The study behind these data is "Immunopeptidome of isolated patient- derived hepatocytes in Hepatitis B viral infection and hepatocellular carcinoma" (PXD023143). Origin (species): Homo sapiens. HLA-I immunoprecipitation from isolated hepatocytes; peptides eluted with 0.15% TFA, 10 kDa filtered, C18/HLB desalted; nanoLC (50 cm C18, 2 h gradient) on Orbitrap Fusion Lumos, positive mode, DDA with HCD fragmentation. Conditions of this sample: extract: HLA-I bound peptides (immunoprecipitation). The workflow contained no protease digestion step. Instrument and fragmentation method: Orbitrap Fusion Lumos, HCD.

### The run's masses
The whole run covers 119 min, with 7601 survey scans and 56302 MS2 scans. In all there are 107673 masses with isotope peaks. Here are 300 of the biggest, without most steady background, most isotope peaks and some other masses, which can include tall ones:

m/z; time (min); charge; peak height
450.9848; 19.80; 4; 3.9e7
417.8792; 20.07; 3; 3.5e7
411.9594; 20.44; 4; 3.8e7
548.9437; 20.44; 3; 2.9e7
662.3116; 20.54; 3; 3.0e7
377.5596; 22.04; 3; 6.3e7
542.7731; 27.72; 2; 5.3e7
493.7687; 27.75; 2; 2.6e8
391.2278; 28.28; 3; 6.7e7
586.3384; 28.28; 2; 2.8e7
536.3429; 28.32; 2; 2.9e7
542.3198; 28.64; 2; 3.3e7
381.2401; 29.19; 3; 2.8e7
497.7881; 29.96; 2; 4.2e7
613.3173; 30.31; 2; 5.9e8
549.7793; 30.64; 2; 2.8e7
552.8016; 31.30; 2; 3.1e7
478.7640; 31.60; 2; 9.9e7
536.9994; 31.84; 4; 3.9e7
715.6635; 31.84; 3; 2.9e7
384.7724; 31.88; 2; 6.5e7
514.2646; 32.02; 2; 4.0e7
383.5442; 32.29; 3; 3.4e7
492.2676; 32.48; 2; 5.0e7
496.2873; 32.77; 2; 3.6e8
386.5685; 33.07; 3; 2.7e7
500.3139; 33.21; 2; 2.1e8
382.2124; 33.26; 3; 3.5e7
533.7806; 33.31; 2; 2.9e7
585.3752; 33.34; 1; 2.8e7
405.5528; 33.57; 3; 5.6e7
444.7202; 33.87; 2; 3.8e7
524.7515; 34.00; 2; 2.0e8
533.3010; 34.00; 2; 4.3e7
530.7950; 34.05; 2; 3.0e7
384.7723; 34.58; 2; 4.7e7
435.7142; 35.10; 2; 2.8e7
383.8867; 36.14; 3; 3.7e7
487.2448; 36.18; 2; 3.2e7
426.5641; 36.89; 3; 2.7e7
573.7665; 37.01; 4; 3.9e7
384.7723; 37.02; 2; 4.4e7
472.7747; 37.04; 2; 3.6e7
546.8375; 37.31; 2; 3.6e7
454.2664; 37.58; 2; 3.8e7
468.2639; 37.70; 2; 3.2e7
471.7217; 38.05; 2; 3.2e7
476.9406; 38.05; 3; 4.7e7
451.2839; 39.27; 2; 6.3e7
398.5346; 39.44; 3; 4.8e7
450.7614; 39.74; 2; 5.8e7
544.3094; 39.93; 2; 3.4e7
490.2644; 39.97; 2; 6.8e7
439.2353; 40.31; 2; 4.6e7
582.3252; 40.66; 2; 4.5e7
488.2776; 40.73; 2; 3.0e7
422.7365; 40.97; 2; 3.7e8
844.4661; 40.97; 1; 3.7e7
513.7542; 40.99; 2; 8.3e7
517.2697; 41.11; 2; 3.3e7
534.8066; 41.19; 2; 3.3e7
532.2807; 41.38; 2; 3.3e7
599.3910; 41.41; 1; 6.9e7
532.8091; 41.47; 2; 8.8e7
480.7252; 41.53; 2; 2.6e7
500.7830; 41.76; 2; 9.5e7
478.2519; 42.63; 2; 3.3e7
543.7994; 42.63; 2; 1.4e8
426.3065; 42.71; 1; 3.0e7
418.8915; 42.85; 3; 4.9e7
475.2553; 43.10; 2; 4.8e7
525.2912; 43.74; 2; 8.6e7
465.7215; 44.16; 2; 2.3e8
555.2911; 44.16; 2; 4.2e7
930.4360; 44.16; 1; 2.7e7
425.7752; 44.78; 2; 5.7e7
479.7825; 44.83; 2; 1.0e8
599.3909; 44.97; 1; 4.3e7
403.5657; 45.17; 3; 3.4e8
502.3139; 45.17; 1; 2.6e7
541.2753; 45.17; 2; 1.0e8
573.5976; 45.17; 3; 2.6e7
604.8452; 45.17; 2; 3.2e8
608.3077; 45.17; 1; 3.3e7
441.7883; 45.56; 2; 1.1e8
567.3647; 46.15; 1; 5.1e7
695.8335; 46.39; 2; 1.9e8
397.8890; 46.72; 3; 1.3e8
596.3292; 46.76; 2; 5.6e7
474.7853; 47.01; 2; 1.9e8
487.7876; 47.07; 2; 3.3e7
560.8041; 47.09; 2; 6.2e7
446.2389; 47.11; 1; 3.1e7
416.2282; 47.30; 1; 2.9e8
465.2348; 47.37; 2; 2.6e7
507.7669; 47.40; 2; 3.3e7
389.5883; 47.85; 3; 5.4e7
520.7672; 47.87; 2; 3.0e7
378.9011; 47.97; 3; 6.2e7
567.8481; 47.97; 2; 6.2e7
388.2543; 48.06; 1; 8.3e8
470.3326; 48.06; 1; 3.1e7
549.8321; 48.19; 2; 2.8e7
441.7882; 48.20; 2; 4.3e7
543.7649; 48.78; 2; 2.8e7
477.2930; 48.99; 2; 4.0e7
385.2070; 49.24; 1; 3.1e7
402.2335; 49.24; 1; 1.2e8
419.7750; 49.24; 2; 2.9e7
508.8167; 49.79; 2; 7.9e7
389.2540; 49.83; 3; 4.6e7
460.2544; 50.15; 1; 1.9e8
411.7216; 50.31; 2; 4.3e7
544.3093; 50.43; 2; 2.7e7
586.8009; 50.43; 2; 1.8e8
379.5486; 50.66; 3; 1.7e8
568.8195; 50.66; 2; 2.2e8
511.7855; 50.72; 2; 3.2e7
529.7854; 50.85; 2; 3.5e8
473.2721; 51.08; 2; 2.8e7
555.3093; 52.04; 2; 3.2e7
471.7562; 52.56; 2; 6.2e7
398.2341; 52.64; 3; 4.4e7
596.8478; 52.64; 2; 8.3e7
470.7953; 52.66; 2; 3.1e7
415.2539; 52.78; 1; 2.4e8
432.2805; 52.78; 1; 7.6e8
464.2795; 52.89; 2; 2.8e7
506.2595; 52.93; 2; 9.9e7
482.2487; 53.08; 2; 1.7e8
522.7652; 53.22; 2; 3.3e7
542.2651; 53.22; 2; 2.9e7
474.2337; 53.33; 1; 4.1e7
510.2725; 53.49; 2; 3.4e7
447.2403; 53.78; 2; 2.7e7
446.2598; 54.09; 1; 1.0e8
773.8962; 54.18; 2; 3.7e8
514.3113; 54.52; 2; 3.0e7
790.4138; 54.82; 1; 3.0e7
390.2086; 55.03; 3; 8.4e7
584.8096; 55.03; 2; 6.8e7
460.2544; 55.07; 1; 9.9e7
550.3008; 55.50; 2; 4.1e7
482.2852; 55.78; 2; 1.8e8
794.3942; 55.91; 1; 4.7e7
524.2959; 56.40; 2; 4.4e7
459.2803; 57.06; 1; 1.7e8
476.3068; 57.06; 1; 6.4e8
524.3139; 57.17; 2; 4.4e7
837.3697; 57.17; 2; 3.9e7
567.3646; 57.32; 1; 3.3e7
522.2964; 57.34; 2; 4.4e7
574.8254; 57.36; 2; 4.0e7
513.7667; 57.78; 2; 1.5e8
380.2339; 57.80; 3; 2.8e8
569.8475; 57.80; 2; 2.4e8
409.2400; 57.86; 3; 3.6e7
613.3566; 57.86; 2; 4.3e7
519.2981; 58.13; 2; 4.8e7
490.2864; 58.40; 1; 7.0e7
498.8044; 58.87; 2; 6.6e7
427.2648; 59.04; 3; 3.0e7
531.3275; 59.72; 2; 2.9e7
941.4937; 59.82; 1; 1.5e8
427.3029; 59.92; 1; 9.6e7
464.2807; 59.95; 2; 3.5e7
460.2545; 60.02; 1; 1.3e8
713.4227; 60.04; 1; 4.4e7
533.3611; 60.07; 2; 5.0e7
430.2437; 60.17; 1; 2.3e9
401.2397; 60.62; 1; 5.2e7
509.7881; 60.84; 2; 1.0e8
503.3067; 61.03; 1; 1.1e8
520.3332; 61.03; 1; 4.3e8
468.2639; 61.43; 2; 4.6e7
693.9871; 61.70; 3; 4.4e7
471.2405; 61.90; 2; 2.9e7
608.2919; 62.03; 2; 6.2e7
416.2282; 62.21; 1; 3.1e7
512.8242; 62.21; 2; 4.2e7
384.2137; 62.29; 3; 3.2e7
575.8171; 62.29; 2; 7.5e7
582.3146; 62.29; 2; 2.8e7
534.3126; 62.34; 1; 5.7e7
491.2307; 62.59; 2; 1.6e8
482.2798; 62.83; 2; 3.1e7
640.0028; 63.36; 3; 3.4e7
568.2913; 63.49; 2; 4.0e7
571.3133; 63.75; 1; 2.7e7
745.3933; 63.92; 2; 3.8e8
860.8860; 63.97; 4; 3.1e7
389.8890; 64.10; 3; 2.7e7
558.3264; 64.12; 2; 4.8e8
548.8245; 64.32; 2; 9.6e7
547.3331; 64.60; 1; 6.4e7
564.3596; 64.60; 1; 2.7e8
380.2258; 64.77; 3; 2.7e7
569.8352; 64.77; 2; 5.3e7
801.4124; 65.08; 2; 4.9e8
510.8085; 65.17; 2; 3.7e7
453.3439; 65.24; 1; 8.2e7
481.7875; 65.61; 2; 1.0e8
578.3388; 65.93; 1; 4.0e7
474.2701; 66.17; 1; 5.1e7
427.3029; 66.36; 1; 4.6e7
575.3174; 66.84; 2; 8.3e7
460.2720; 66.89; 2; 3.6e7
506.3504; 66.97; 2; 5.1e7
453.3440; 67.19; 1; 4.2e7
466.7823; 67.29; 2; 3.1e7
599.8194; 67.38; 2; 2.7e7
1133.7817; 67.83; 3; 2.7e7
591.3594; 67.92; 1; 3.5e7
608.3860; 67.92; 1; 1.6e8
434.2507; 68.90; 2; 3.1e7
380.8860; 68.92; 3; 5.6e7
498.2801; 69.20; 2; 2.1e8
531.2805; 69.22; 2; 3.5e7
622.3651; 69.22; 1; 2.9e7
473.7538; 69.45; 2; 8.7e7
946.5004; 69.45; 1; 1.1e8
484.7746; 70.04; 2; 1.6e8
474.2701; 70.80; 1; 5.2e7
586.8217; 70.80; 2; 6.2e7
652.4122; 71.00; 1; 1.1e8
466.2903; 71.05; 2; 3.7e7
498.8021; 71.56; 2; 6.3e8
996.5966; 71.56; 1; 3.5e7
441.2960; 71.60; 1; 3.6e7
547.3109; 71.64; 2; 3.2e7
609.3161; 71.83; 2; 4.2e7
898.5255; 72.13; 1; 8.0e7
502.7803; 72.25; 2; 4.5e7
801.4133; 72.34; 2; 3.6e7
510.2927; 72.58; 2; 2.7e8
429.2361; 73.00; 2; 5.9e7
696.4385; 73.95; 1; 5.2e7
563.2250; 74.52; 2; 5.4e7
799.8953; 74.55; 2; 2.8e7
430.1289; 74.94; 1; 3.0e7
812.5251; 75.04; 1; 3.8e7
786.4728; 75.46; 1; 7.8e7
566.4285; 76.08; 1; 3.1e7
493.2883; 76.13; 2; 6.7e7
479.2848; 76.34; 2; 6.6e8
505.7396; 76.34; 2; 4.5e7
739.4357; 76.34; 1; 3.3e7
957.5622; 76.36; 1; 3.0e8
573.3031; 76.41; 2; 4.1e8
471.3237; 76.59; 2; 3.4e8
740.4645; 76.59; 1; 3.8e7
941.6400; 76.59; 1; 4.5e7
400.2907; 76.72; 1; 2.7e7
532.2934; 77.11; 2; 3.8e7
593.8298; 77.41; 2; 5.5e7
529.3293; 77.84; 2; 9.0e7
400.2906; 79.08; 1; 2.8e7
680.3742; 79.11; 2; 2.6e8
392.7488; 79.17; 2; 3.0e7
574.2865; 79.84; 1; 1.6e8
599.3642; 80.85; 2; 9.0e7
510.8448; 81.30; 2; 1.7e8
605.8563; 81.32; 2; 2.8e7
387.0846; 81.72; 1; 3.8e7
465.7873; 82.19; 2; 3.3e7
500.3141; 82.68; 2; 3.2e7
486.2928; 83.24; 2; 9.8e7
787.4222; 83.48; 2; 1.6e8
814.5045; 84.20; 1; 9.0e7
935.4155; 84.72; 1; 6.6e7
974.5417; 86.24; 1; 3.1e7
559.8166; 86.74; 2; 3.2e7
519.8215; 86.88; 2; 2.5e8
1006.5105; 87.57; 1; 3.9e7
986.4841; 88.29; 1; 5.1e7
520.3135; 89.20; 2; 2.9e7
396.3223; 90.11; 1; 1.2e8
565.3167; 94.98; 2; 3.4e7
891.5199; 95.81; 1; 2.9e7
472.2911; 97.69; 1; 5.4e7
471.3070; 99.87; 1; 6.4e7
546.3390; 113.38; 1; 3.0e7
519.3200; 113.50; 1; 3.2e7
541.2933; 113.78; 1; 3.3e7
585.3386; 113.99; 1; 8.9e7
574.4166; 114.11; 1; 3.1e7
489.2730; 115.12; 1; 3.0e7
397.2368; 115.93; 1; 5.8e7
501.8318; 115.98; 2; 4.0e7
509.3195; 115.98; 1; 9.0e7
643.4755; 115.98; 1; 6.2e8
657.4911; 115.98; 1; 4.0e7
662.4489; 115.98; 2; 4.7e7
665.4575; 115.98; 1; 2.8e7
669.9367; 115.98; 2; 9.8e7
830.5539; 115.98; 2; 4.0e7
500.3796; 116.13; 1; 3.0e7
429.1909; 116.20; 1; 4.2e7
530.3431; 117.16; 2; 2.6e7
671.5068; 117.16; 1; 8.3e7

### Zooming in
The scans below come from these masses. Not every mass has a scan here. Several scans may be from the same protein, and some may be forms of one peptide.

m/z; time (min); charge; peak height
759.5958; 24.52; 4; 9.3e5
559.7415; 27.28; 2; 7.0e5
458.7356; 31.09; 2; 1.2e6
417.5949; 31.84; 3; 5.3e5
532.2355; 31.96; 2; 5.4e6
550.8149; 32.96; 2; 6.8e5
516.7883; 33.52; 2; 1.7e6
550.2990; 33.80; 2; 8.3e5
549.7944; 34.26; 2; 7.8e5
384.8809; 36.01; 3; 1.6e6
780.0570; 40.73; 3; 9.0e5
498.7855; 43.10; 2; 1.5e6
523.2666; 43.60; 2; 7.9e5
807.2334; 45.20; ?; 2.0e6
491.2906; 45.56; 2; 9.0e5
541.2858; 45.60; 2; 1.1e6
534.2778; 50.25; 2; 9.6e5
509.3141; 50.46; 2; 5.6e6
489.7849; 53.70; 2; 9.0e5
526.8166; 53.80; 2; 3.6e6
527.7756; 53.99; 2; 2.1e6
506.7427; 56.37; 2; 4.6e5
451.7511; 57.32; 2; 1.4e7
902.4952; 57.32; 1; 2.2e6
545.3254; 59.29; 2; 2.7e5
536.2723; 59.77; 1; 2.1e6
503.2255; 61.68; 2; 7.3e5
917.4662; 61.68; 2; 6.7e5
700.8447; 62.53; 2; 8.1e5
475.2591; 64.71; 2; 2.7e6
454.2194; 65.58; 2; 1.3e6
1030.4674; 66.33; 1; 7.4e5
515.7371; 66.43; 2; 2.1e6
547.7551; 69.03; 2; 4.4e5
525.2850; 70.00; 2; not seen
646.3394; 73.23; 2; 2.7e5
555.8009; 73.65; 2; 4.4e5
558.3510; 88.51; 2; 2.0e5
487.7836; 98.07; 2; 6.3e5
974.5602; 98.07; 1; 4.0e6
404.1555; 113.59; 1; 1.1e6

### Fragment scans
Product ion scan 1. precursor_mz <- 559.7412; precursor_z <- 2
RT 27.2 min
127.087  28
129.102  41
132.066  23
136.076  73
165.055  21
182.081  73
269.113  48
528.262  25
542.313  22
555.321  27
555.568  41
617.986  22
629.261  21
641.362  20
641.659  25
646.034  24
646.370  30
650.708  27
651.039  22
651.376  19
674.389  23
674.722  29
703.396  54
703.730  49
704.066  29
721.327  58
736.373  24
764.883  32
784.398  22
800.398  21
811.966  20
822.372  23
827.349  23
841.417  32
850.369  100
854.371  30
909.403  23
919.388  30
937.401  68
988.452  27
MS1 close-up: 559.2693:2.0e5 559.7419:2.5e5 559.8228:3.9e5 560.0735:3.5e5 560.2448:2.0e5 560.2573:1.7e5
Ranking:
1. YQRSGEESY: 99%
Source protein: N-acyl-aromatic-L-amino acid amidohydrolase (carboxylate-forming) (ACY3, Q96HD9)
Fragment matches: 136.08: immonium Y | 182.08: y1 | 269.11: y2 | 721.33: b6 | 822.37: a7 | 827.35: y7 | 850.37: b7 | 909.40: a8 | 919.39: b8-H2O | 937.40: b8

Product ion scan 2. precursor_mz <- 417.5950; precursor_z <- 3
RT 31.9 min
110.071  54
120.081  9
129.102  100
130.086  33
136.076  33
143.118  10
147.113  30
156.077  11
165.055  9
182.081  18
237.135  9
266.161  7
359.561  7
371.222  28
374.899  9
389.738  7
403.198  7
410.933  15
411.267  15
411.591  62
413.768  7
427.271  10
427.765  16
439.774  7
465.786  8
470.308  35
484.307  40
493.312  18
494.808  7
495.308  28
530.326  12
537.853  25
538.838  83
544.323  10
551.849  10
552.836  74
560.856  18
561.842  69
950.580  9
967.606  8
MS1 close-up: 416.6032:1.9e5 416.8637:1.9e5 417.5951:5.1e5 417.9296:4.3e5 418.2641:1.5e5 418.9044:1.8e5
Ranking:
1. RVLSERLLHK: 90%
Source protein: Interferon-stimulated gene 20 kDa protein (ISG20, Q96AZ6)
Fragment matches: 110.07: immonium H | 120.08: b2-NH3++ | 129.10: y1-H2O | 130.09: y1-NH3 | 147.11: y1 | 266.16: y2-H2O | 371.22: b6++ | 411.59: precursor-H2O+++ | 427.77: b7++ | 484.31: b8++ | 493.31: y4-NH3 | 538.84: y9-H2O++ | 544.32: b9-NH3++ | 552.84: b9++ | 950.58: b8-NH3 | 967.61: b8

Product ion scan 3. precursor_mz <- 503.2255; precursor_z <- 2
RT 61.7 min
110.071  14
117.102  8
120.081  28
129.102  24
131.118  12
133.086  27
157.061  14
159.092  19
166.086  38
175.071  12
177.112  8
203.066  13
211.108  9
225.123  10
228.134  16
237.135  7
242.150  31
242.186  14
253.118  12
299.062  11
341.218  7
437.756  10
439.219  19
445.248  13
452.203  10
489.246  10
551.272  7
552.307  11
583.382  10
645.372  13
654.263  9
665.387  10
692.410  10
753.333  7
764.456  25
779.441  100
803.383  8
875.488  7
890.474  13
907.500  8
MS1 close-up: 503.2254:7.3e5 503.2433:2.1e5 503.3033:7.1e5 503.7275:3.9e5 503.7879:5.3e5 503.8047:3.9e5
Ranking:
1. SDWQHVSF: 99%
Source protein: Neurofibromin (NF1, P21359)
Fragment matches: 110.07: immonium H | 120.08: immonium F | 159.09: immonium W | 166.09: y1 | 175.07: a2 | 203.07: b2 | 253.12: y2 | 452.20: internal WQH | 489.25: y4 | 551.27: internal WQHV | 654.26: b5 | 753.33: b6 | 803.38: y6

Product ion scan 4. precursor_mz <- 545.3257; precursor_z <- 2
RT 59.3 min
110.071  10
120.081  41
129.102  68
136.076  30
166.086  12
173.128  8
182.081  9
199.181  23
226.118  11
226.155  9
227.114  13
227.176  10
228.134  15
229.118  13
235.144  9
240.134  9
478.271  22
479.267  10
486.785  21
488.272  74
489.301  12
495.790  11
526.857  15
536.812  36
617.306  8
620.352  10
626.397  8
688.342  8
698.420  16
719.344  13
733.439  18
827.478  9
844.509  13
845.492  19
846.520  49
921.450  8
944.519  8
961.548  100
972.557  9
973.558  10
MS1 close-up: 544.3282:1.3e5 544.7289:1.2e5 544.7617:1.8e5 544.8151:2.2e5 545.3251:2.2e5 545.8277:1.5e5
Ranking:
1. KDLLRFAQV: 99%
Source protein: Protein fem-1 homolog B (FEM1B, Q9UK73)
Fragment matches: 120.08: immonium F | 199.18: internal LL-CO | 226.12: b2-H2O | 227.18: internal LL | 228.13: y2-H2O | 229.12: y2-NH3 | 478.27: b8-NH3++ | 486.79: b8++ | 536.81: precursor-NH3++ | 620.35: y5 | 626.40: b5 | 733.44: y6 | 827.48: b7-NH3 | 844.51: b7 | 846.52: y7 | 944.52: y8-NH3 | 961.55: y8 | 972.56: b8 | 973.56: b8 13C

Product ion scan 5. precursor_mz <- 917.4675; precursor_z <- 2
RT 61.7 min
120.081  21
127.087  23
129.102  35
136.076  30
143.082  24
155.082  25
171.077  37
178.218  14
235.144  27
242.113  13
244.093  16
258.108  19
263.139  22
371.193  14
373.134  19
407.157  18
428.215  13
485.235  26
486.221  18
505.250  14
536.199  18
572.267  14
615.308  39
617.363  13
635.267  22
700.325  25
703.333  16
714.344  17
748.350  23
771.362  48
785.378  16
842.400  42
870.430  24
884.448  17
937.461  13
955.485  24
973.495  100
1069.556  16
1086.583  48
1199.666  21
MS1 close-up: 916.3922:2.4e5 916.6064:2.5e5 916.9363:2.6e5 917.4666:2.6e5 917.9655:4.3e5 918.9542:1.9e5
Ranking:
1. VYDQELLGPSDKSQAAL: 90%
Source protein: MICOS complex subunit MIC13 (MICOS13, Q5XKP0)
Fragment matches: 136.08: immonium Y | 235.14: a2 | 242.11: internal GPS | 263.14: b2 | 371.19: internal QEL | 373.13: internal DQE | 407.16: internal YDQ | 428.22: internal PSDK | 486.22: internal DQEL | 536.20: internal YDQE | 617.36: y6 | 635.27: b5 | 748.35: b6 | 955.49: y10-H2O | 973.50: y10 | 1069.56: y11-NH3 | 1086.58: y11 | 1199.67: y12

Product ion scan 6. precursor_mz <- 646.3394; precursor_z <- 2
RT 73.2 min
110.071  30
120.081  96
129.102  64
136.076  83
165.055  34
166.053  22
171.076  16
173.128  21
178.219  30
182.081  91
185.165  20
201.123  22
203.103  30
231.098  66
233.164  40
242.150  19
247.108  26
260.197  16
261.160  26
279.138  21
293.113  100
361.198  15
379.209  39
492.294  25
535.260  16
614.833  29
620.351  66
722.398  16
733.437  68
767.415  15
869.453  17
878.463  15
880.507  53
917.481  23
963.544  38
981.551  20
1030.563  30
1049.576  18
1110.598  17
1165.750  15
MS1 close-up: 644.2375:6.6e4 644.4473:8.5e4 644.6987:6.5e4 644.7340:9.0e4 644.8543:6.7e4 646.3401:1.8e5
Ranking:
1. LQHLQLFTEY: 99%
Source protein: Atlastin-2 (ATL2, Q8NHH9) (or a close relative)
Fragment matches: 110.07: immonium H | 120.08: immonium F | 136.08: immonium Y | 182.08: y1 | 203.10: internal TE-CO | 231.10: internal TE | 233.16: internal LF-CO | 242.15: b2 | 261.16: internal LF | 293.11: y2-H2O | 361.20: b3-H2O | 379.21: b3 | 492.29: b4 | 620.35: b5 | 733.44: b6 | 880.51: b7 | 963.54: b8-H2O | 981.55: b8 | 1110.60: b9

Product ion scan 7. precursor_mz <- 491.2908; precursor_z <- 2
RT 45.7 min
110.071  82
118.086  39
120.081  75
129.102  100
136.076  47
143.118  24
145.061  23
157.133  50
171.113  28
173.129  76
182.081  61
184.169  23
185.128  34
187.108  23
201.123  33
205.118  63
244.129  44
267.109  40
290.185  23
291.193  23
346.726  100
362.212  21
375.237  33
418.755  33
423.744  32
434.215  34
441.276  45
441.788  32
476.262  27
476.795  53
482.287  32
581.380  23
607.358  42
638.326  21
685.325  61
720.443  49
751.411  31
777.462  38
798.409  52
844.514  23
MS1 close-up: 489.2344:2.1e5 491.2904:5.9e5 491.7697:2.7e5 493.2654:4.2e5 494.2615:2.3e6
Ranking:
1. HEKVLLGSV: 99%
Source protein: Mitochondrial dicarboxylate carrier (SLC25A10, Q9UBX3)
Fragment matches: 110.07: immonium H | 118.09: y1 | 187.11: y2-H2O | 205.12: y2 | 244.13: y3-H2O | 267.11: b2 | 423.74: b8-H2O++ | 476.26: b4-H2O | 482.29: precursor-H2O++ | 607.36: b5 | 720.44: b6 | 777.46: b7 | 844.51: y8

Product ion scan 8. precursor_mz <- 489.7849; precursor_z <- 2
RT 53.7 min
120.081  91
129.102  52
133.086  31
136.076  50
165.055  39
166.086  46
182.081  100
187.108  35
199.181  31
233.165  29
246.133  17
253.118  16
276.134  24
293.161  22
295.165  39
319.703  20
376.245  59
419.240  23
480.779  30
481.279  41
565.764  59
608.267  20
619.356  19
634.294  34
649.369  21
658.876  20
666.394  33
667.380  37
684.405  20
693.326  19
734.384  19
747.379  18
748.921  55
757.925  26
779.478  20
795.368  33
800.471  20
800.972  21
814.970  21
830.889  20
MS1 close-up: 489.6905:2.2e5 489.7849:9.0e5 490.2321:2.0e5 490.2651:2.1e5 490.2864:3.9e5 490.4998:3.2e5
Ranking:
1. QQKISVLY: 90%
Source protein: Probable ATP-dependent RNA helicase DDX10 (DDX10, Q13206)
Fragment matches: 136.08: immonium Y | 182.08: y1 | 295.17: y2 | 480.78: precursor-H2O++ | 481.28: precursor-NH3++ | 666.39: b6-H2O | 667.38: b6-NH3 | 684.41: b6 | 779.48: b7-H2O

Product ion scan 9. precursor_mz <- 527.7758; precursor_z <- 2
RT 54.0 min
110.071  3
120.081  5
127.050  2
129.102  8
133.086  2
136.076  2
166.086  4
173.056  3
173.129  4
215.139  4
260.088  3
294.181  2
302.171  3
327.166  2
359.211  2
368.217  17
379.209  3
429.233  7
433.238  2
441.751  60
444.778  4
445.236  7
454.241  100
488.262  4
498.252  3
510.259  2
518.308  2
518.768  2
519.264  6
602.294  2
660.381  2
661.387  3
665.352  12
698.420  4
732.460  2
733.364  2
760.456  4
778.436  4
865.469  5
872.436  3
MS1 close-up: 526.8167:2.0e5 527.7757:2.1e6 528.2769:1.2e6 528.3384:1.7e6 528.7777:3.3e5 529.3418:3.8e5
Ranking:
1. GDSIRFGRF: 90%
Source protein: Persulfide dioxygenase ETHE1, mitochondrial (ETHE1, O95571)
Fragment matches: 120.08: immonium F | 166.09: y1 | 173.06: b2 | 260.09: b3 | 379.21: y3 | 433.24: y7-NH3++ | 441.75: y7++ | 445.24: b8++ | 518.77: precursor-H2O++ | 519.26: precursor-NH3++ | 665.35: y5-NH3 | 733.36: b7 | 778.44: y6-NH3 | 865.47: y7-NH3 | 872.44: b8-NH3

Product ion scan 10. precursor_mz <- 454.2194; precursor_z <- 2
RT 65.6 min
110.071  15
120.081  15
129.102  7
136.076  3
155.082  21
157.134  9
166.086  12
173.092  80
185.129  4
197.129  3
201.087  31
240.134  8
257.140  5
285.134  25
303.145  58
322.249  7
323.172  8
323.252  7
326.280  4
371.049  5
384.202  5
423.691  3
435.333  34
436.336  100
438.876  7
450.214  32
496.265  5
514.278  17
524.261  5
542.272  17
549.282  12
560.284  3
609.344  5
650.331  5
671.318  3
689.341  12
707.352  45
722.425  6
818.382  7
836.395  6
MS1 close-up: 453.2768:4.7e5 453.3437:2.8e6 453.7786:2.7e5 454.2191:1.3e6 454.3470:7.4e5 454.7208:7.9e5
Ranking:
1. AEGTVFHF: 99%
Source protein: U3 small nucleolar RNA-associated protein 4 homolog (UTP4, Q969X6)
Fragment matches: 110.07: immonium H | 120.08: immonium F | 166.09: y1 | 173.09: a2 | 201.09: b2 | 285.13: y2-H2O | 303.15: y2 | 384.20: internal VFH | 450.21: y3 | 549.28: y4 | 650.33: y5 | 689.34: y6-H2O | 707.35: y6 | 818.38: y7-H2O | 836.40: y7

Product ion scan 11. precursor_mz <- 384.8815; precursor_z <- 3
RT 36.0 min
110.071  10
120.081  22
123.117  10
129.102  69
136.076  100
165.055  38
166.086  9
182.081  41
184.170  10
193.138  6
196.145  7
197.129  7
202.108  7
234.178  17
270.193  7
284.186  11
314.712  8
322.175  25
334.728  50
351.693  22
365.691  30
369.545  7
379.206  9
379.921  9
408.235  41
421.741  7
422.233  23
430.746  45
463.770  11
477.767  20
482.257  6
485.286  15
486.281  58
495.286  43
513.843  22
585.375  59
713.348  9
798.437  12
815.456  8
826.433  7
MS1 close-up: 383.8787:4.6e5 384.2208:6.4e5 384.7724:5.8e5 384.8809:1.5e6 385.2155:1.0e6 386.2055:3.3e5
Ranking:
1. RSWGRSLKY: 99%
Source protein: Complement component C8 alpha chain (C8A, P07357)
Fragment matches: 136.08: immonium Y | 182.08: y1 | 322.18: b5++ | 365.69: b6++ | 379.21: precursor-NH3+++ | 422.23: b7++ | 477.77: b8-NH3++ | 486.28: b8++ | 713.35: b6-NH3 | 826.43: b7-NH3

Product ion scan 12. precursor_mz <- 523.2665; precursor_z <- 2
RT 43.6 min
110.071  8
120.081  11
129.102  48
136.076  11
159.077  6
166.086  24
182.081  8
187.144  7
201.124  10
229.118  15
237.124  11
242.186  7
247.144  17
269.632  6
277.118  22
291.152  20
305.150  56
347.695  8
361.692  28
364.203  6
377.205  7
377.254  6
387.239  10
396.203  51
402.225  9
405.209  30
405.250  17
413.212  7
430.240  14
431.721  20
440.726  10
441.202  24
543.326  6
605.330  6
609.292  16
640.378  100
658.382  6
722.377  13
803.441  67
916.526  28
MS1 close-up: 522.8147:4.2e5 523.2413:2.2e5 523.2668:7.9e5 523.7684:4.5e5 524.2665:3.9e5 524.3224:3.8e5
Ranking:
1. RM[Oxidation]HPALSAF: 99%
Source protein: Regulator of nonsense transcripts 1 (UPF1, Q92900)
Fragment matches: 110.07: immonium H | 120.08: immonium F | 159.08: internal SA | 166.09: y1 | 201.12: internal LS | 237.12: y2 | 269.63: b4++ | 305.15: b5++ | 361.69: b6++ | 377.21: b3-CH4SO | 396.20: b7-H2O++ | 405.21: b7++ | 413.21: a3 | 431.72: b8-H2O++ | 440.73: b8++ | 441.20: b3 | 605.33: y6 | 609.29: b5 | 658.38: b6-CH4SO | 722.38: b6

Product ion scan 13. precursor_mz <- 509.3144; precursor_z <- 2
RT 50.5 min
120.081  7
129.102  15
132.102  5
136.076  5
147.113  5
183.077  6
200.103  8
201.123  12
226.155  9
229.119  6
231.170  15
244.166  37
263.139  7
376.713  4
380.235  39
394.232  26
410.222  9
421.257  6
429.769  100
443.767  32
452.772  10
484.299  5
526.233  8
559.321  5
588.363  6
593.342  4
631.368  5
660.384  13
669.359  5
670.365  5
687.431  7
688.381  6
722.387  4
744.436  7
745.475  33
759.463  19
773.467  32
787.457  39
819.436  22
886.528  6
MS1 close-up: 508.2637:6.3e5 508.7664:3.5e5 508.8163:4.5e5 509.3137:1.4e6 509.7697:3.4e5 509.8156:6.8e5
Ranking:
1. AQRKFGVVL: 99%
Source protein: Coatomer subunit epsilon (COPE, O14579)
Fragment matches: 120.08: immonium F | 132.10: y1 | 183.08: b2-NH3 | 200.10: b2 | 231.17: y2 | 394.23: b7++ | 443.77: b8++ | 484.30: b4 | 631.37: b5 | 759.46: a7 | 787.46: b7 | 886.53: b8

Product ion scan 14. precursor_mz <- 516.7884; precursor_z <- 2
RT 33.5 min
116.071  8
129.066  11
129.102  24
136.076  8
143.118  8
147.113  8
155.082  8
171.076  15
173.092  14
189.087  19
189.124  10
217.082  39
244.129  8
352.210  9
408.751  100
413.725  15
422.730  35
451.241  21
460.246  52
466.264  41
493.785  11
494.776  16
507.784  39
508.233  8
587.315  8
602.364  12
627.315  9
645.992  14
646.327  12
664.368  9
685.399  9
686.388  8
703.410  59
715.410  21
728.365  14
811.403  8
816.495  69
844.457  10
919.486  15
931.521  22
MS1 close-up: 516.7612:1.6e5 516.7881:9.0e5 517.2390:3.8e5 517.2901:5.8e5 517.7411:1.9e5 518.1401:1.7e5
Ranking:
1. TDLTRKEGL: 99%
Source protein: Cell division cycle-associated protein 2 (CDCA2, Q69YH5)
Fragment matches: 189.09: a2 | 189.12: y2 | 217.08: b2 | 352.21: y6++ | 408.75: y7++ | 413.73: b7-H2O++ | 422.73: b7++ | 451.24: b8++ | 466.26: y8++ | 507.78: precursor-H2O++ | 587.32: b5 | 602.36: y5 | 685.40: y6-H2O | 686.39: y6-NH3 | 703.41: y6 | 715.41: b6 | 816.50: y7 | 844.46: b7 | 931.52: y8

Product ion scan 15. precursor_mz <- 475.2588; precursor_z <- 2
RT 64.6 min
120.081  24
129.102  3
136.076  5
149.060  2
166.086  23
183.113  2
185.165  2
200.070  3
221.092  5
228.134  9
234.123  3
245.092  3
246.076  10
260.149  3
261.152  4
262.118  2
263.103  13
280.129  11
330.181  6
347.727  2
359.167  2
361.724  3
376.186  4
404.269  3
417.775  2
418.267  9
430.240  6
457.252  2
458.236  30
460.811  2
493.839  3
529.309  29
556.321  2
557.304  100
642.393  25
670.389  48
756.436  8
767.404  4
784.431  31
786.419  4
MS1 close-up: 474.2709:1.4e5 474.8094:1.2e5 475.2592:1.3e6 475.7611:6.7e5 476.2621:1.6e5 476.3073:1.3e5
Ranking:
1. RDSVVLNF: 99%
Source protein: Carnitine O-palmitoyltransferase 2, mitochondrial (CPT2, P23786)
Fragment matches: 120.08: immonium F | 166.09: y1 | 228.13: internal LN | 262.12: y2-H2O | 263.10: y2-NH3 | 280.13: y2 | 359.17: b3 | 376.19: y3-NH3 | 430.24: a4 | 458.24: b4 | 529.31: a5 | 557.30: b5 | 642.39: a6 | 670.39: b6 | 756.44: a7 | 767.40: b7-NH3 | 784.43: b7

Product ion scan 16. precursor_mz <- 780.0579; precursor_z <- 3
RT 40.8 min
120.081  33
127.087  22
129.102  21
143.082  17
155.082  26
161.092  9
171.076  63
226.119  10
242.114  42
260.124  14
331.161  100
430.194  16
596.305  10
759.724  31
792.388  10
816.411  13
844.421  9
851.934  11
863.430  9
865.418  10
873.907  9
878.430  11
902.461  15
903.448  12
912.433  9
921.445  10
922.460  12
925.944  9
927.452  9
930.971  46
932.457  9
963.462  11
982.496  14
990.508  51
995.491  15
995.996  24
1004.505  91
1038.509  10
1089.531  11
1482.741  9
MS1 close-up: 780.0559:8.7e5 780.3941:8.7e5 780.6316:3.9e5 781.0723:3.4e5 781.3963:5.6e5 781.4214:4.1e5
Ranking: unassigned

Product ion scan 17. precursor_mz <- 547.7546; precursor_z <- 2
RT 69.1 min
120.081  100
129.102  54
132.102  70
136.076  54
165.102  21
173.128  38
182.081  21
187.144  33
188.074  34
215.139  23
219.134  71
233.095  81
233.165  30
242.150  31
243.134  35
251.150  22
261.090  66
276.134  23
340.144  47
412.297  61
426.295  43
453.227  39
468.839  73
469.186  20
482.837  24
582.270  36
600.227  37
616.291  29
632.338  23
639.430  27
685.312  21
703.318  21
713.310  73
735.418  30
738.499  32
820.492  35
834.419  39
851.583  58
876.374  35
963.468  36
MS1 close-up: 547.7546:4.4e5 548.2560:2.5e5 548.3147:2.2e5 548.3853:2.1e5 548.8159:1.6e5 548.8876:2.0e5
Ranking:
1. MEMAHLYSL: 99%
Source protein: Mitochondrial import receptor subunit TOM70 (TOMM70, O94826)
Fragment matches: 132.10: y1 | 136.08: immonium Y | 219.13: y2 | 233.10: a2 | 261.09: b2 | 340.14: internal MAH | 453.23: internal MAHL | 469.19: internal EMAH | 600.23: b5 | 632.34: y5 | 685.31: a6 | 713.31: b6 | 834.42: y7 | 876.37: b7 | 963.47: y8

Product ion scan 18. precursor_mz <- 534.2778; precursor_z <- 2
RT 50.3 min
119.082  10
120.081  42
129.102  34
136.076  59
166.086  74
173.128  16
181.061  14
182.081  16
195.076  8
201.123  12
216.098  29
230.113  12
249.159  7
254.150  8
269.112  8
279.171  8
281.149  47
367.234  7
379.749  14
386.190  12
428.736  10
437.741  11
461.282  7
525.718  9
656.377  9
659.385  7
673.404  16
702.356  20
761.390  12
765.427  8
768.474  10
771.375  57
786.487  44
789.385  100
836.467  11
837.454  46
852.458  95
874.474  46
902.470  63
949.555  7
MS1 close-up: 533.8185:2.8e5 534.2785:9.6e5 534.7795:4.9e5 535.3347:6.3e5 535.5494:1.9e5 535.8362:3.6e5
Ranking:
1. SQSTRAASIF: 99%
Source protein: Eukaryotic translation initiation factor 4B (EIF4B, P23588)
Fragment matches: 120.08: immonium F | 166.09: y1 | 173.13: internal SI-CO | 201.12: internal SI | 216.10: b2 | 230.11: internal AAS | 279.17: y2 | 386.19: b8-H2O++ | 702.36: b7 | 761.39: a8 | 765.43: y7 | 771.38: b8-H2O | 789.39: b8 | 852.46: y8 | 874.47: a9 | 902.47: b9

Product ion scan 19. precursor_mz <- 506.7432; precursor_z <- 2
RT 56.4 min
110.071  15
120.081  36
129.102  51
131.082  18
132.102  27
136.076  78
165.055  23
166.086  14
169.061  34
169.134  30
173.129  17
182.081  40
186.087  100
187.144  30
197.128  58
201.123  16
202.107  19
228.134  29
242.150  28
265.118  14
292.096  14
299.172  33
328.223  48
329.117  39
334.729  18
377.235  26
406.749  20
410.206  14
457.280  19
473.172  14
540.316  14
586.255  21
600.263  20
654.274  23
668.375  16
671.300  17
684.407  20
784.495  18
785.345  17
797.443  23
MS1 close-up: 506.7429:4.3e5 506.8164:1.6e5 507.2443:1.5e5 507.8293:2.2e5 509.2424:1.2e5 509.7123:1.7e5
Ranking:
1. GQLQLGSM[Oxidation]Y: 99%
Source protein: Protein sel-1 homolog 1 (SEL1L, Q9UBV2)
Fragment matches: 136.08: immonium Y | 169.06: b2-NH3 | 182.08: y1 | 186.09: b2 | 265.12: y2-CH4SO | 292.10: internal GSM[Oxidation] | 299.17: b3 | 329.12: y2 | 410.21: b4-NH3 | 473.17: y4 | 540.32: b5 | 586.26: y5

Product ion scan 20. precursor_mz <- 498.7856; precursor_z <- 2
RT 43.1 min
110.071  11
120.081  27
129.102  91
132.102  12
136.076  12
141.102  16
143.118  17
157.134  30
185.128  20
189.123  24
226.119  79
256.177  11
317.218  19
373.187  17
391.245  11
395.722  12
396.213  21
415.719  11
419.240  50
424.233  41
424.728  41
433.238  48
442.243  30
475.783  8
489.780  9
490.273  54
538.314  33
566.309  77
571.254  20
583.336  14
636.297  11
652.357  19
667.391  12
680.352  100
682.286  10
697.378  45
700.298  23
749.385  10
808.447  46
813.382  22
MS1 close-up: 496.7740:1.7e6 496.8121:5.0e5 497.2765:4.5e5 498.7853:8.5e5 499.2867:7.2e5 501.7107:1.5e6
Ranking:
1. RVYFNKGL: 99%
Source protein: Sideroflexin-1 (SFXN1, Q9H9B4)
Fragment matches: 120.08: immonium F | 132.10: y1 | 136.08: immonium Y | 189.12: y2 | 256.18: b2 | 317.22: y3 | 391.25: a3 | 395.72: b6-H2O++ | 396.21: b6-NH3++ | 419.24: b3 | 424.23: b7-H2O++ | 424.73: b7-NH3++ | 433.24: b7++ | 489.78: precursor-H2O++ | 490.27: precursor-NH3++ | 538.31: a4 | 566.31: b4 | 652.36: a5 | 680.35: b5 | 808.45: b6

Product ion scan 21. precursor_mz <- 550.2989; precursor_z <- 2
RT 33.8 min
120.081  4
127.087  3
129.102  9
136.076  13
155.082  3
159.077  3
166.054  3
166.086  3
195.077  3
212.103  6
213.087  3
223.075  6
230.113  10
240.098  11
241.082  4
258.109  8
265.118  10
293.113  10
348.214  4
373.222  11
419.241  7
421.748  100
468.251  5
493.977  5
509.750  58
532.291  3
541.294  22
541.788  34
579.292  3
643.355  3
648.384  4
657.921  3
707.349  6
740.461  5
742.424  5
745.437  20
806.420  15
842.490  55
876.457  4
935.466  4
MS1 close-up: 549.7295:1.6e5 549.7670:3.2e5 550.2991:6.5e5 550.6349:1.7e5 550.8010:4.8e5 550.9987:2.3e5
Ranking:
1. QEPPTKPRF: 99%
Source protein: Histone deacetylase 4 (HDAC4, P56524)
Fragment matches: 120.08: immonium F | 166.09: y1 | 230.11: a2 | 240.10: b2-H2O | 241.08: b2-NH3 | 258.11: b2 | 373.22: y6++ | 419.24: y3 | 421.75: y7++ | 541.29: precursor-H2O++ | 541.79: precursor-NH3++ | 648.38: y5 | 745.44: y6 | 842.49: y7
Likely also present: YEVQRTVGM[Oxidation] (2+, m/z 549.77): 166.05: y1 | 223.08: y2 | 293.11: b2 | 579.29: y5 | 707.35: y6 | 806.42: y7 | 876.46: b7 | 935.47: y8

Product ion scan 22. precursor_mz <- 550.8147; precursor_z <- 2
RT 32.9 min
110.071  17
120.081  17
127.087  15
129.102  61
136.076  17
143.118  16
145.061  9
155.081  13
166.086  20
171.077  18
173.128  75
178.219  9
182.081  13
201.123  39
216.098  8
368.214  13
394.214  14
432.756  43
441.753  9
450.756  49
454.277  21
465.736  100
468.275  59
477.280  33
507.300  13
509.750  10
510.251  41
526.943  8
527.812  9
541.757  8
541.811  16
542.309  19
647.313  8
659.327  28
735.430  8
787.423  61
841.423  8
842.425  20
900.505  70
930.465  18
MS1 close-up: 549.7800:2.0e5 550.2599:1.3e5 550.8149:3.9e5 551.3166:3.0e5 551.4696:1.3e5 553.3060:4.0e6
Ranking:
1. SLIKRHEAF: 99%
Source protein: Spectrin beta chain, non-erythrocytic 2 (SPTBN2, O15020)
Fragment matches: 110.07: immonium H | 120.08: immonium F | 166.09: y1 | 173.13: a2 | 201.12: b2 | 394.21: y6++ | 432.76: b7++ | 441.75: y7-H2O++ | 450.76: y7++ | 468.28: b8++ | 507.30: y8++ | 541.81: precursor-H2O++ | 542.31: precursor-H2O++ 13C | 659.33: y5 | 787.42: y6 | 900.51: y7

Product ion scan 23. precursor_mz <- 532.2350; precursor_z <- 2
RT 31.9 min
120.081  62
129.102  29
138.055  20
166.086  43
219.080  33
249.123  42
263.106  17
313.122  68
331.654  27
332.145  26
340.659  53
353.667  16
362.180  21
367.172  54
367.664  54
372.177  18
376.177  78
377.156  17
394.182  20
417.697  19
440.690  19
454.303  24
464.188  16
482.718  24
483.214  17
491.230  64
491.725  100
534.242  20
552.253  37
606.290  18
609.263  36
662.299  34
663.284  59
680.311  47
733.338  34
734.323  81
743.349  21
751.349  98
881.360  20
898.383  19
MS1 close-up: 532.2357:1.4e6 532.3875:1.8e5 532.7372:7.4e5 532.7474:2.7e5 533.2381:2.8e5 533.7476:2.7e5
Ranking:
1. QQHSAQAM[Oxidation]F: 99%
Source protein: Protein sel-1 homolog 1 (SEL1L, Q9UBV2)
Fragment matches: 120.08: immonium F | 166.09: y1 | 219.08: internal AM[Oxidation] | 249.12: y2-CH4SO | 313.12: y2 | 331.65: b6-H2O++ | 332.15: b6-NH3++ | 340.66: b6++ | 367.17: b7-H2O++ | 367.66: b7-NH3++ | 376.18: b7++ | 377.16: b3-NH3 | 394.18: b3 | 440.69: b8-H2O++ | 464.19: b4-NH3 | 534.24: b5-H2O | 552.25: b5 | 606.29: y6-CH4SO | 662.30: b6-H2O | 663.28: b6-NH3 | 680.31: b6 | 733.34: b7-H2O | 734.32: b7-NH3 | 743.35: y7-CH4SO | 751.35: b7 | 881.36: b8-NH3 | 898.38: b8

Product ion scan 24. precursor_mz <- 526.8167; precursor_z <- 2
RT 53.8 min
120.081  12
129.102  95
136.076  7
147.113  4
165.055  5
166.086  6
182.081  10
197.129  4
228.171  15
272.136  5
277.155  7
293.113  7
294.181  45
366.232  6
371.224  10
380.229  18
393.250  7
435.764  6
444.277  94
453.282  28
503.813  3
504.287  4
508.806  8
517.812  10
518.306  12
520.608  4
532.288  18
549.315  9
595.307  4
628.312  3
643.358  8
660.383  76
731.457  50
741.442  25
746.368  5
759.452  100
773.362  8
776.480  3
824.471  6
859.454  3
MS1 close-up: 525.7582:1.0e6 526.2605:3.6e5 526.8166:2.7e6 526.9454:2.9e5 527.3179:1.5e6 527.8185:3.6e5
Ranking:
1. RDFLKVKF: 99%
Source protein: Torsin-1A-interacting protein 1 (TOR1AIP1, Q5JTV8)
Fragment matches: 120.08: immonium F | 166.09: y1 | 228.17: internal KV | 272.14: b2 | 277.16: y2-NH3 | 294.18: y2 | 371.22: b6-H2O++ | 380.23: b6++ | 393.25: y3 | 435.76: b7-NH3++ | 444.28: b7++ | 517.81: precursor-H2O++ | 518.31: precursor-NH3++ | 532.29: b4 | 643.36: b5-NH3 | 660.38: b5 | 731.46: a6 | 741.44: b6-H2O | 759.45: b6

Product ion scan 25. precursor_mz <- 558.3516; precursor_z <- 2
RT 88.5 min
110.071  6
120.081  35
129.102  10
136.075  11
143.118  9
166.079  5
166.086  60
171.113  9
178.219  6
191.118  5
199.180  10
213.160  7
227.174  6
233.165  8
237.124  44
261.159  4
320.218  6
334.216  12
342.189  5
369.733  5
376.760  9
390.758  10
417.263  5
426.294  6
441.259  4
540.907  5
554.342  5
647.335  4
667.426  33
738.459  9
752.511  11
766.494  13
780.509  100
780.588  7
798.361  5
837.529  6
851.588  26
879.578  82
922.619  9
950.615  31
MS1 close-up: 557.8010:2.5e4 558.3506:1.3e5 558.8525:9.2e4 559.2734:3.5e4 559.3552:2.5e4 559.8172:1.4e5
Ranking:
1. GQRVLLLVAF: 99%
Source protein: UDP-glucuronosyltransferase 3A1 (UGT3A1, Q6NUS8)
Fragment matches: 120.08: immonium F | 143.12: internal VA-CO | 166.09: y1 | 171.11: internal VA | 199.18: internal LL-CO | 213.16: internal VL | 227.17: internal LL | 237.12: y2 | 334.22: b6++ | 342.19: b3 | 390.76: b7++ | 441.26: b4 | 554.34: b5 | 667.43: b6 | 752.51: a7 | 780.51: b7 | 851.59: a8 | 879.58: b8 | 922.62: a9 | 950.62: b9

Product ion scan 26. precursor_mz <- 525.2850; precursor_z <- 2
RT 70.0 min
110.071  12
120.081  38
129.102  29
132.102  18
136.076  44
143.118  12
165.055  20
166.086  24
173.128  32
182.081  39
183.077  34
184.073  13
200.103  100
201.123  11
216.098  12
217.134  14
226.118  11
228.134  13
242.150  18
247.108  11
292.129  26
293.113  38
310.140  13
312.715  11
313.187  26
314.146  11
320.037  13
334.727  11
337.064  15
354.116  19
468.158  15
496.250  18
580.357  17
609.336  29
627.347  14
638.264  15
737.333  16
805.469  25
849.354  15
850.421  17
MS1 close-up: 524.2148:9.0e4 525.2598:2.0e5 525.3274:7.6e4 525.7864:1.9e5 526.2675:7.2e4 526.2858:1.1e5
Ranking:
1. AQNLSIIQY: 98%
Source protein: WD repeat- and FYVE domain-containing protein 4 (WDFY4, Q6ZS81)
Fragment matches: 136.08: immonium Y | 182.08: y1 | 183.08: b2-NH3 | 200.10: b2 | 292.13: y2-H2O | 293.11: y2-NH3 | 310.14: y2 | 314.15: b3 | 496.25: b5-H2O | 609.34: b6-H2O | 627.35: b6

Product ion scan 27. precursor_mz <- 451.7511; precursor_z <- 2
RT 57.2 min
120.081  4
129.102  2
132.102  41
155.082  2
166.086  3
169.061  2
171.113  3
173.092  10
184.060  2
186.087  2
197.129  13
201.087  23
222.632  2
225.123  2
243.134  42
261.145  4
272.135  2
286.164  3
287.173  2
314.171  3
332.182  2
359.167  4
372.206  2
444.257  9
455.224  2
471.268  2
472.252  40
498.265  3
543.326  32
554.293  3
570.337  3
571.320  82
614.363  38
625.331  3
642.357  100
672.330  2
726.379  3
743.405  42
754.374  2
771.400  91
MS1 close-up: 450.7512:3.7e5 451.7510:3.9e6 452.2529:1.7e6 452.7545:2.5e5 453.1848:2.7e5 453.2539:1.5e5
Ranking:
1. RDSIVAEL: 99%
Source protein: Coatomer subunit epsilon (COPE, O14579)
Fragment matches: 132.10: y1 | 171.11: internal VA | 173.09: internal AE-CO | 201.09: internal AE | 243.13: y2-H2O | 261.15: y2 | 272.14: b2 | 286.16: b5++ | 314.17: y3-H2O | 332.18: y3 | 359.17: b3 | 444.26: a4 | 455.22: b4-NH3 | 472.25: b4 | 543.33: a5 | 554.29: b5-NH3 | 571.32: b5 | 614.36: a6 | 625.33: b6-NH3 | 642.36: b6 | 743.41: a7 | 754.37: b7-NH3 | 771.40: b7

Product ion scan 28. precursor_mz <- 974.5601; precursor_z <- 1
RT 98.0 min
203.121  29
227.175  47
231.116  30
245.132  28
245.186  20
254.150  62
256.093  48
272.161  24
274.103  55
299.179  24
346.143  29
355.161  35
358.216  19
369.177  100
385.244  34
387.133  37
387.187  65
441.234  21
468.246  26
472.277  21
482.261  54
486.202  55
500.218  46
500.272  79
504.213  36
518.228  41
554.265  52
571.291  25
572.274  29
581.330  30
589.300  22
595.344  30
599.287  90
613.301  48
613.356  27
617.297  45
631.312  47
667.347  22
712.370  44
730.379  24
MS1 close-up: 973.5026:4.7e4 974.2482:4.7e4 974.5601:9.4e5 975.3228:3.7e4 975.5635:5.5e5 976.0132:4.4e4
Ranking:
1. MVDGTLLLL: 98%
Source protein: HLA class I histocompatibility antigen, alpha chain E (HLA-E, P13747)
Fragment matches: 203.12: a2 | 227.18: y2-H2O | 231.12: b2 | 245.19: y2 | 254.15: internal GTL-H2O | 256.09: internal DGT-H2O | 272.16: internal GTL | 274.10: internal DGT | 346.14: b3 | 385.24: internal GTLL | 387.19: internal DGTL | 486.20: b5-H2O | 504.21: b5 | 589.30: a6 | 599.29: b6-H2O | 617.30: b6 | 712.37: b7-H2O | 730.38: b7

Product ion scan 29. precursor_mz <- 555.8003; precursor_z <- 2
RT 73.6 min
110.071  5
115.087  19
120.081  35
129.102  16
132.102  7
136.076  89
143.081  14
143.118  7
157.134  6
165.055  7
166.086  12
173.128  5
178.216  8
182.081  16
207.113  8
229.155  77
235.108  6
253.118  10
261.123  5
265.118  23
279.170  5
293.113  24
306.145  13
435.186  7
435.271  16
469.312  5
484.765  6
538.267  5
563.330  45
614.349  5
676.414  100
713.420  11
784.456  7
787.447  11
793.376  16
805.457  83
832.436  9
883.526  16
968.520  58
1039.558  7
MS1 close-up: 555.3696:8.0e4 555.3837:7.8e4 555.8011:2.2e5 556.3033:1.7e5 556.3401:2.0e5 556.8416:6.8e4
Ranking:
1. AAYELQRFL: 99%
Source protein: Spectrin beta chain, non-erythrocytic 2 (SPTBN2, O15020)
Fragment matches: 115.09: a2 | 120.08: immonium F | 132.10: y1 | 136.08: immonium Y | 143.08: b2 | 207.11: internal AY-CO | 235.11: internal AY | 265.12: internal YE-CO | 279.17: y2 | 293.11: internal YE | 306.15: b3 | 435.19: b4 | 435.27: y3 | 484.77: y7++ | 563.33: y4 | 676.41: y5 | 787.45: y6-H2O | 805.46: y6 | 832.44: b7 | 968.52: y7 | 1039.56: y8

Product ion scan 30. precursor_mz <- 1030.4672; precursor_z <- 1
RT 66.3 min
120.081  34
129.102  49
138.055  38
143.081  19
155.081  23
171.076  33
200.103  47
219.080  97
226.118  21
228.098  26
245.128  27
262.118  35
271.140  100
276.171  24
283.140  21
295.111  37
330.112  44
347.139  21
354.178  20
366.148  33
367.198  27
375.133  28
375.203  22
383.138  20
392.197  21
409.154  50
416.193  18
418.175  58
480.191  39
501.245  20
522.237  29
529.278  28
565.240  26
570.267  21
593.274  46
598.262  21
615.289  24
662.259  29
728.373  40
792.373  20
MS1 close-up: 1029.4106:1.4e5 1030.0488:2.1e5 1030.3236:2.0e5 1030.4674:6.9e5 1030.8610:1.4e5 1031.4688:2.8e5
Ranking:
1. AQAM[Oxidation]FNLGY: 99%
Source protein: Protein sel-1 homolog 1 (SEL1L, Q9UBV2)
Fragment matches: 120.08: immonium F | 200.10: b2 | 271.14: b3 | 347.14: internal QAM[Oxidation] | 354.18: b4-CH4SO | 366.15: internal AM[Oxidation]F | 375.20: internal FNL | 409.15: internal M[Oxidation]FN | 418.18: b4 | 480.19: internal AM[Oxidation]FN | 501.25: b5-CH4SO | 522.24: internal M[Oxidation]FNL | 565.24: b5 | 615.29: b6-CH4SO | 662.26: b6-NH3 | 728.37: b7-CH4SO | 792.37: b7

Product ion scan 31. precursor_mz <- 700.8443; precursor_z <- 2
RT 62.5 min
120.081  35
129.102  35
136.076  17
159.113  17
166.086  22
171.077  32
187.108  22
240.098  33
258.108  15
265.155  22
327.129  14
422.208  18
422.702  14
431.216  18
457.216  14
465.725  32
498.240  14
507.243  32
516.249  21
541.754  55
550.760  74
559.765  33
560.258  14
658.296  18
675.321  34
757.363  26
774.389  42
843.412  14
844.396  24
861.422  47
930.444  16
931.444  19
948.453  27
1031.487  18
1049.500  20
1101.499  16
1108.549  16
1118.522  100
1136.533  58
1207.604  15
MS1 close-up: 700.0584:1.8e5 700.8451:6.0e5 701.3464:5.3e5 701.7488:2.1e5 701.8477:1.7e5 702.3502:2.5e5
Ranking:
1. QQRFDVSSTSVF: 99%
Source protein: Protein Niban 2 (NIBAN2, Q96TA1)
Fragment matches: 120.08: immonium F | 159.11: internal VS-CO | 166.09: y1 | 187.11: internal VS | 240.10: b2-NH3 | 265.16: y2 | 422.21: b7-H2O++ | 422.70: b7-NH3++ | 431.22: b7++ | 465.73: b8-H2O++ | 516.25: b9-H2O++ | 559.77: b10-H2O++ | 560.26: b10-NH3++ | 658.30: b5-NH3 | 675.32: b5 | 757.36: b6-NH3 | 774.39: b6 | 843.41: b7-H2O | 844.40: b7-NH3 | 861.42: b7 | 930.44: b8-H2O | 931.44: b8-H2O 13C | 948.45: b8 | 1031.49: b9-H2O | 1049.50: b9 | 1118.52: b10-H2O | 1136.53: b10

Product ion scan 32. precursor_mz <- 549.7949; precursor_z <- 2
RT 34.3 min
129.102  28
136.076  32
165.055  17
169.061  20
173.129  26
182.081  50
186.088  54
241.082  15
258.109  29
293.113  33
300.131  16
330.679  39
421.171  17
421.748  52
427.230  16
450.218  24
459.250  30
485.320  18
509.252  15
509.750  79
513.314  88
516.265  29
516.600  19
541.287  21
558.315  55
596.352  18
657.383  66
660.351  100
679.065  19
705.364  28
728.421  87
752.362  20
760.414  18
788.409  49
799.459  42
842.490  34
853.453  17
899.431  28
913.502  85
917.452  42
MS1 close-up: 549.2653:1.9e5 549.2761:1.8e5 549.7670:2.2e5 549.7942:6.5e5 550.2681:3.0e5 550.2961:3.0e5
Ranking:
1. GQNAAVVHRF: 99%
Source protein: Torsin-1A-interacting protein 1 (TOR1AIP1, Q5JTV8)
Fragment matches: 169.06: b2-NH3 | 186.09: b2 | 300.13: b3 | 459.25: y3 | 558.32: y4 | 657.38: y5 | 728.42: y6 | 799.46: y7 | 913.50: y8

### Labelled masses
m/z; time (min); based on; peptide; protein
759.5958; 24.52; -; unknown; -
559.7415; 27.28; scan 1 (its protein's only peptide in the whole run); YQRSGEESY; ACY3 (rests on one peptide)
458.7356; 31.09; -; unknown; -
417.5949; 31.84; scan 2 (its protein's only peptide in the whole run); RVLSERLLHK; ISG20 (rests on one peptide)
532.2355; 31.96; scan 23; QQHSAQAM[Oxidation]F; SEL1L
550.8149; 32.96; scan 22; SLIKRHEAF; SPTBN2
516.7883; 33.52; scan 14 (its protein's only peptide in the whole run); TDLTRKEGL; CDCA2 (rests on one peptide)
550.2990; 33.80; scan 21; QEPPTKPRF; HDAC4
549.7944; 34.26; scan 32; GQNAAVVHRF; TOR1AIP1
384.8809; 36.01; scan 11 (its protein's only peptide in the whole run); RSWGRSLKY; C8A (rests on one peptide)
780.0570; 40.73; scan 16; unknown; -
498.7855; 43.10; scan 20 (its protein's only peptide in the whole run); RVYFNKGL; SFXN1 (rests on one peptide)
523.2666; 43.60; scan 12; RM[Oxidation]HPALSAF; UPF1
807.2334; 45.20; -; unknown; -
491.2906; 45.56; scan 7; HEKVLLGSV; SLC25A10
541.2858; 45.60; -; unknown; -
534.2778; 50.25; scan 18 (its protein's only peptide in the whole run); SQSTRAASIF; EIF4B (rests on one peptide)
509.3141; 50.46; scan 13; AQRKFGVVL; COPE
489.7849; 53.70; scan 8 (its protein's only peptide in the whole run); QQKISVLY; DDX10 (rests on one peptide)
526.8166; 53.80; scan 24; RDFLKVKF; TOR1AIP1
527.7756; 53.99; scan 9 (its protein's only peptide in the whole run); GDSIRFGRF; ETHE1 (rests on one peptide)
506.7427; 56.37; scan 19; GQLQLGSM[Oxidation]Y; SEL1L
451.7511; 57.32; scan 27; RDSIVAEL; COPE
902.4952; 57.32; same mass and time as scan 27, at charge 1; RDSIVAEL; COPE
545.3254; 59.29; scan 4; KDLLRFAQV; FEM1B
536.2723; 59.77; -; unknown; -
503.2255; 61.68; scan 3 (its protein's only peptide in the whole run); SDWQHVSF; NF1 (rests on one peptide)
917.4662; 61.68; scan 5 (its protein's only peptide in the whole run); VYDQELLGPSDKSQAAL; MICOS13 (rests on one peptide)
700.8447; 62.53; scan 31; QQRFDVSSTSVF; NIBAN2
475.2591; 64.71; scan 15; RDSVVLNF; CPT2
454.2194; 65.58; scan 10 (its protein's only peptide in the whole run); AEGTVFHF; UTP4 (rests on one peptide)
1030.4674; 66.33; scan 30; AQAM[Oxidation]FNLGY; SEL1L
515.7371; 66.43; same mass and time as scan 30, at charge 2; AQAM[Oxidation]FNLGY; SEL1L
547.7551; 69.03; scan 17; MEMAHLYSL; TOMM70
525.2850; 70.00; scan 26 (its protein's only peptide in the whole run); AQNLSIIQY; WDFY4 (rests on one peptide)
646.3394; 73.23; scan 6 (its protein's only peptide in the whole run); LQHLQLFTEY; ATL2 (or a close relative) (rests on one peptide)
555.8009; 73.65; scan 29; AAYELQRFL; SPTBN2
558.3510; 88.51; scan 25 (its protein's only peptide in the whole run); GQRVLLLVAF; UGT3A1 (rests on one peptide)
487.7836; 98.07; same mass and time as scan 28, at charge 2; MVDGTLLLL; HLA-E
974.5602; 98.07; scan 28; MVDGTLLLL; HLA-E
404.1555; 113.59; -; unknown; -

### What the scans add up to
- Scans 13 and 27: 2 peptides of Coatomer subunit epsilon (COPE, O14579). These scans cover residues 62-70 and 97-104 of its 308 residues.
- Scans 19, 23 and 30: 3 peptides of Protein sel-1 homolog 1 (SEL1L, Q9UBV2). These scans cover residues 485-493 and 660-672 of its 794 residues.
- Scans 22 and 29: 2 peptides of Spectrin beta chain, non-erythrocytic 2 (SPTBN2, O15020). These scans cover residues 1799-1807 and 2050-2058 of its 2390 residues.
- Scans 24 and 32: 2 peptides of Torsin-1A-interacting protein 1 (TOR1AIP1, Q5JTV8). These scans cover residues 472-481 and 533-540 of its 583 residues.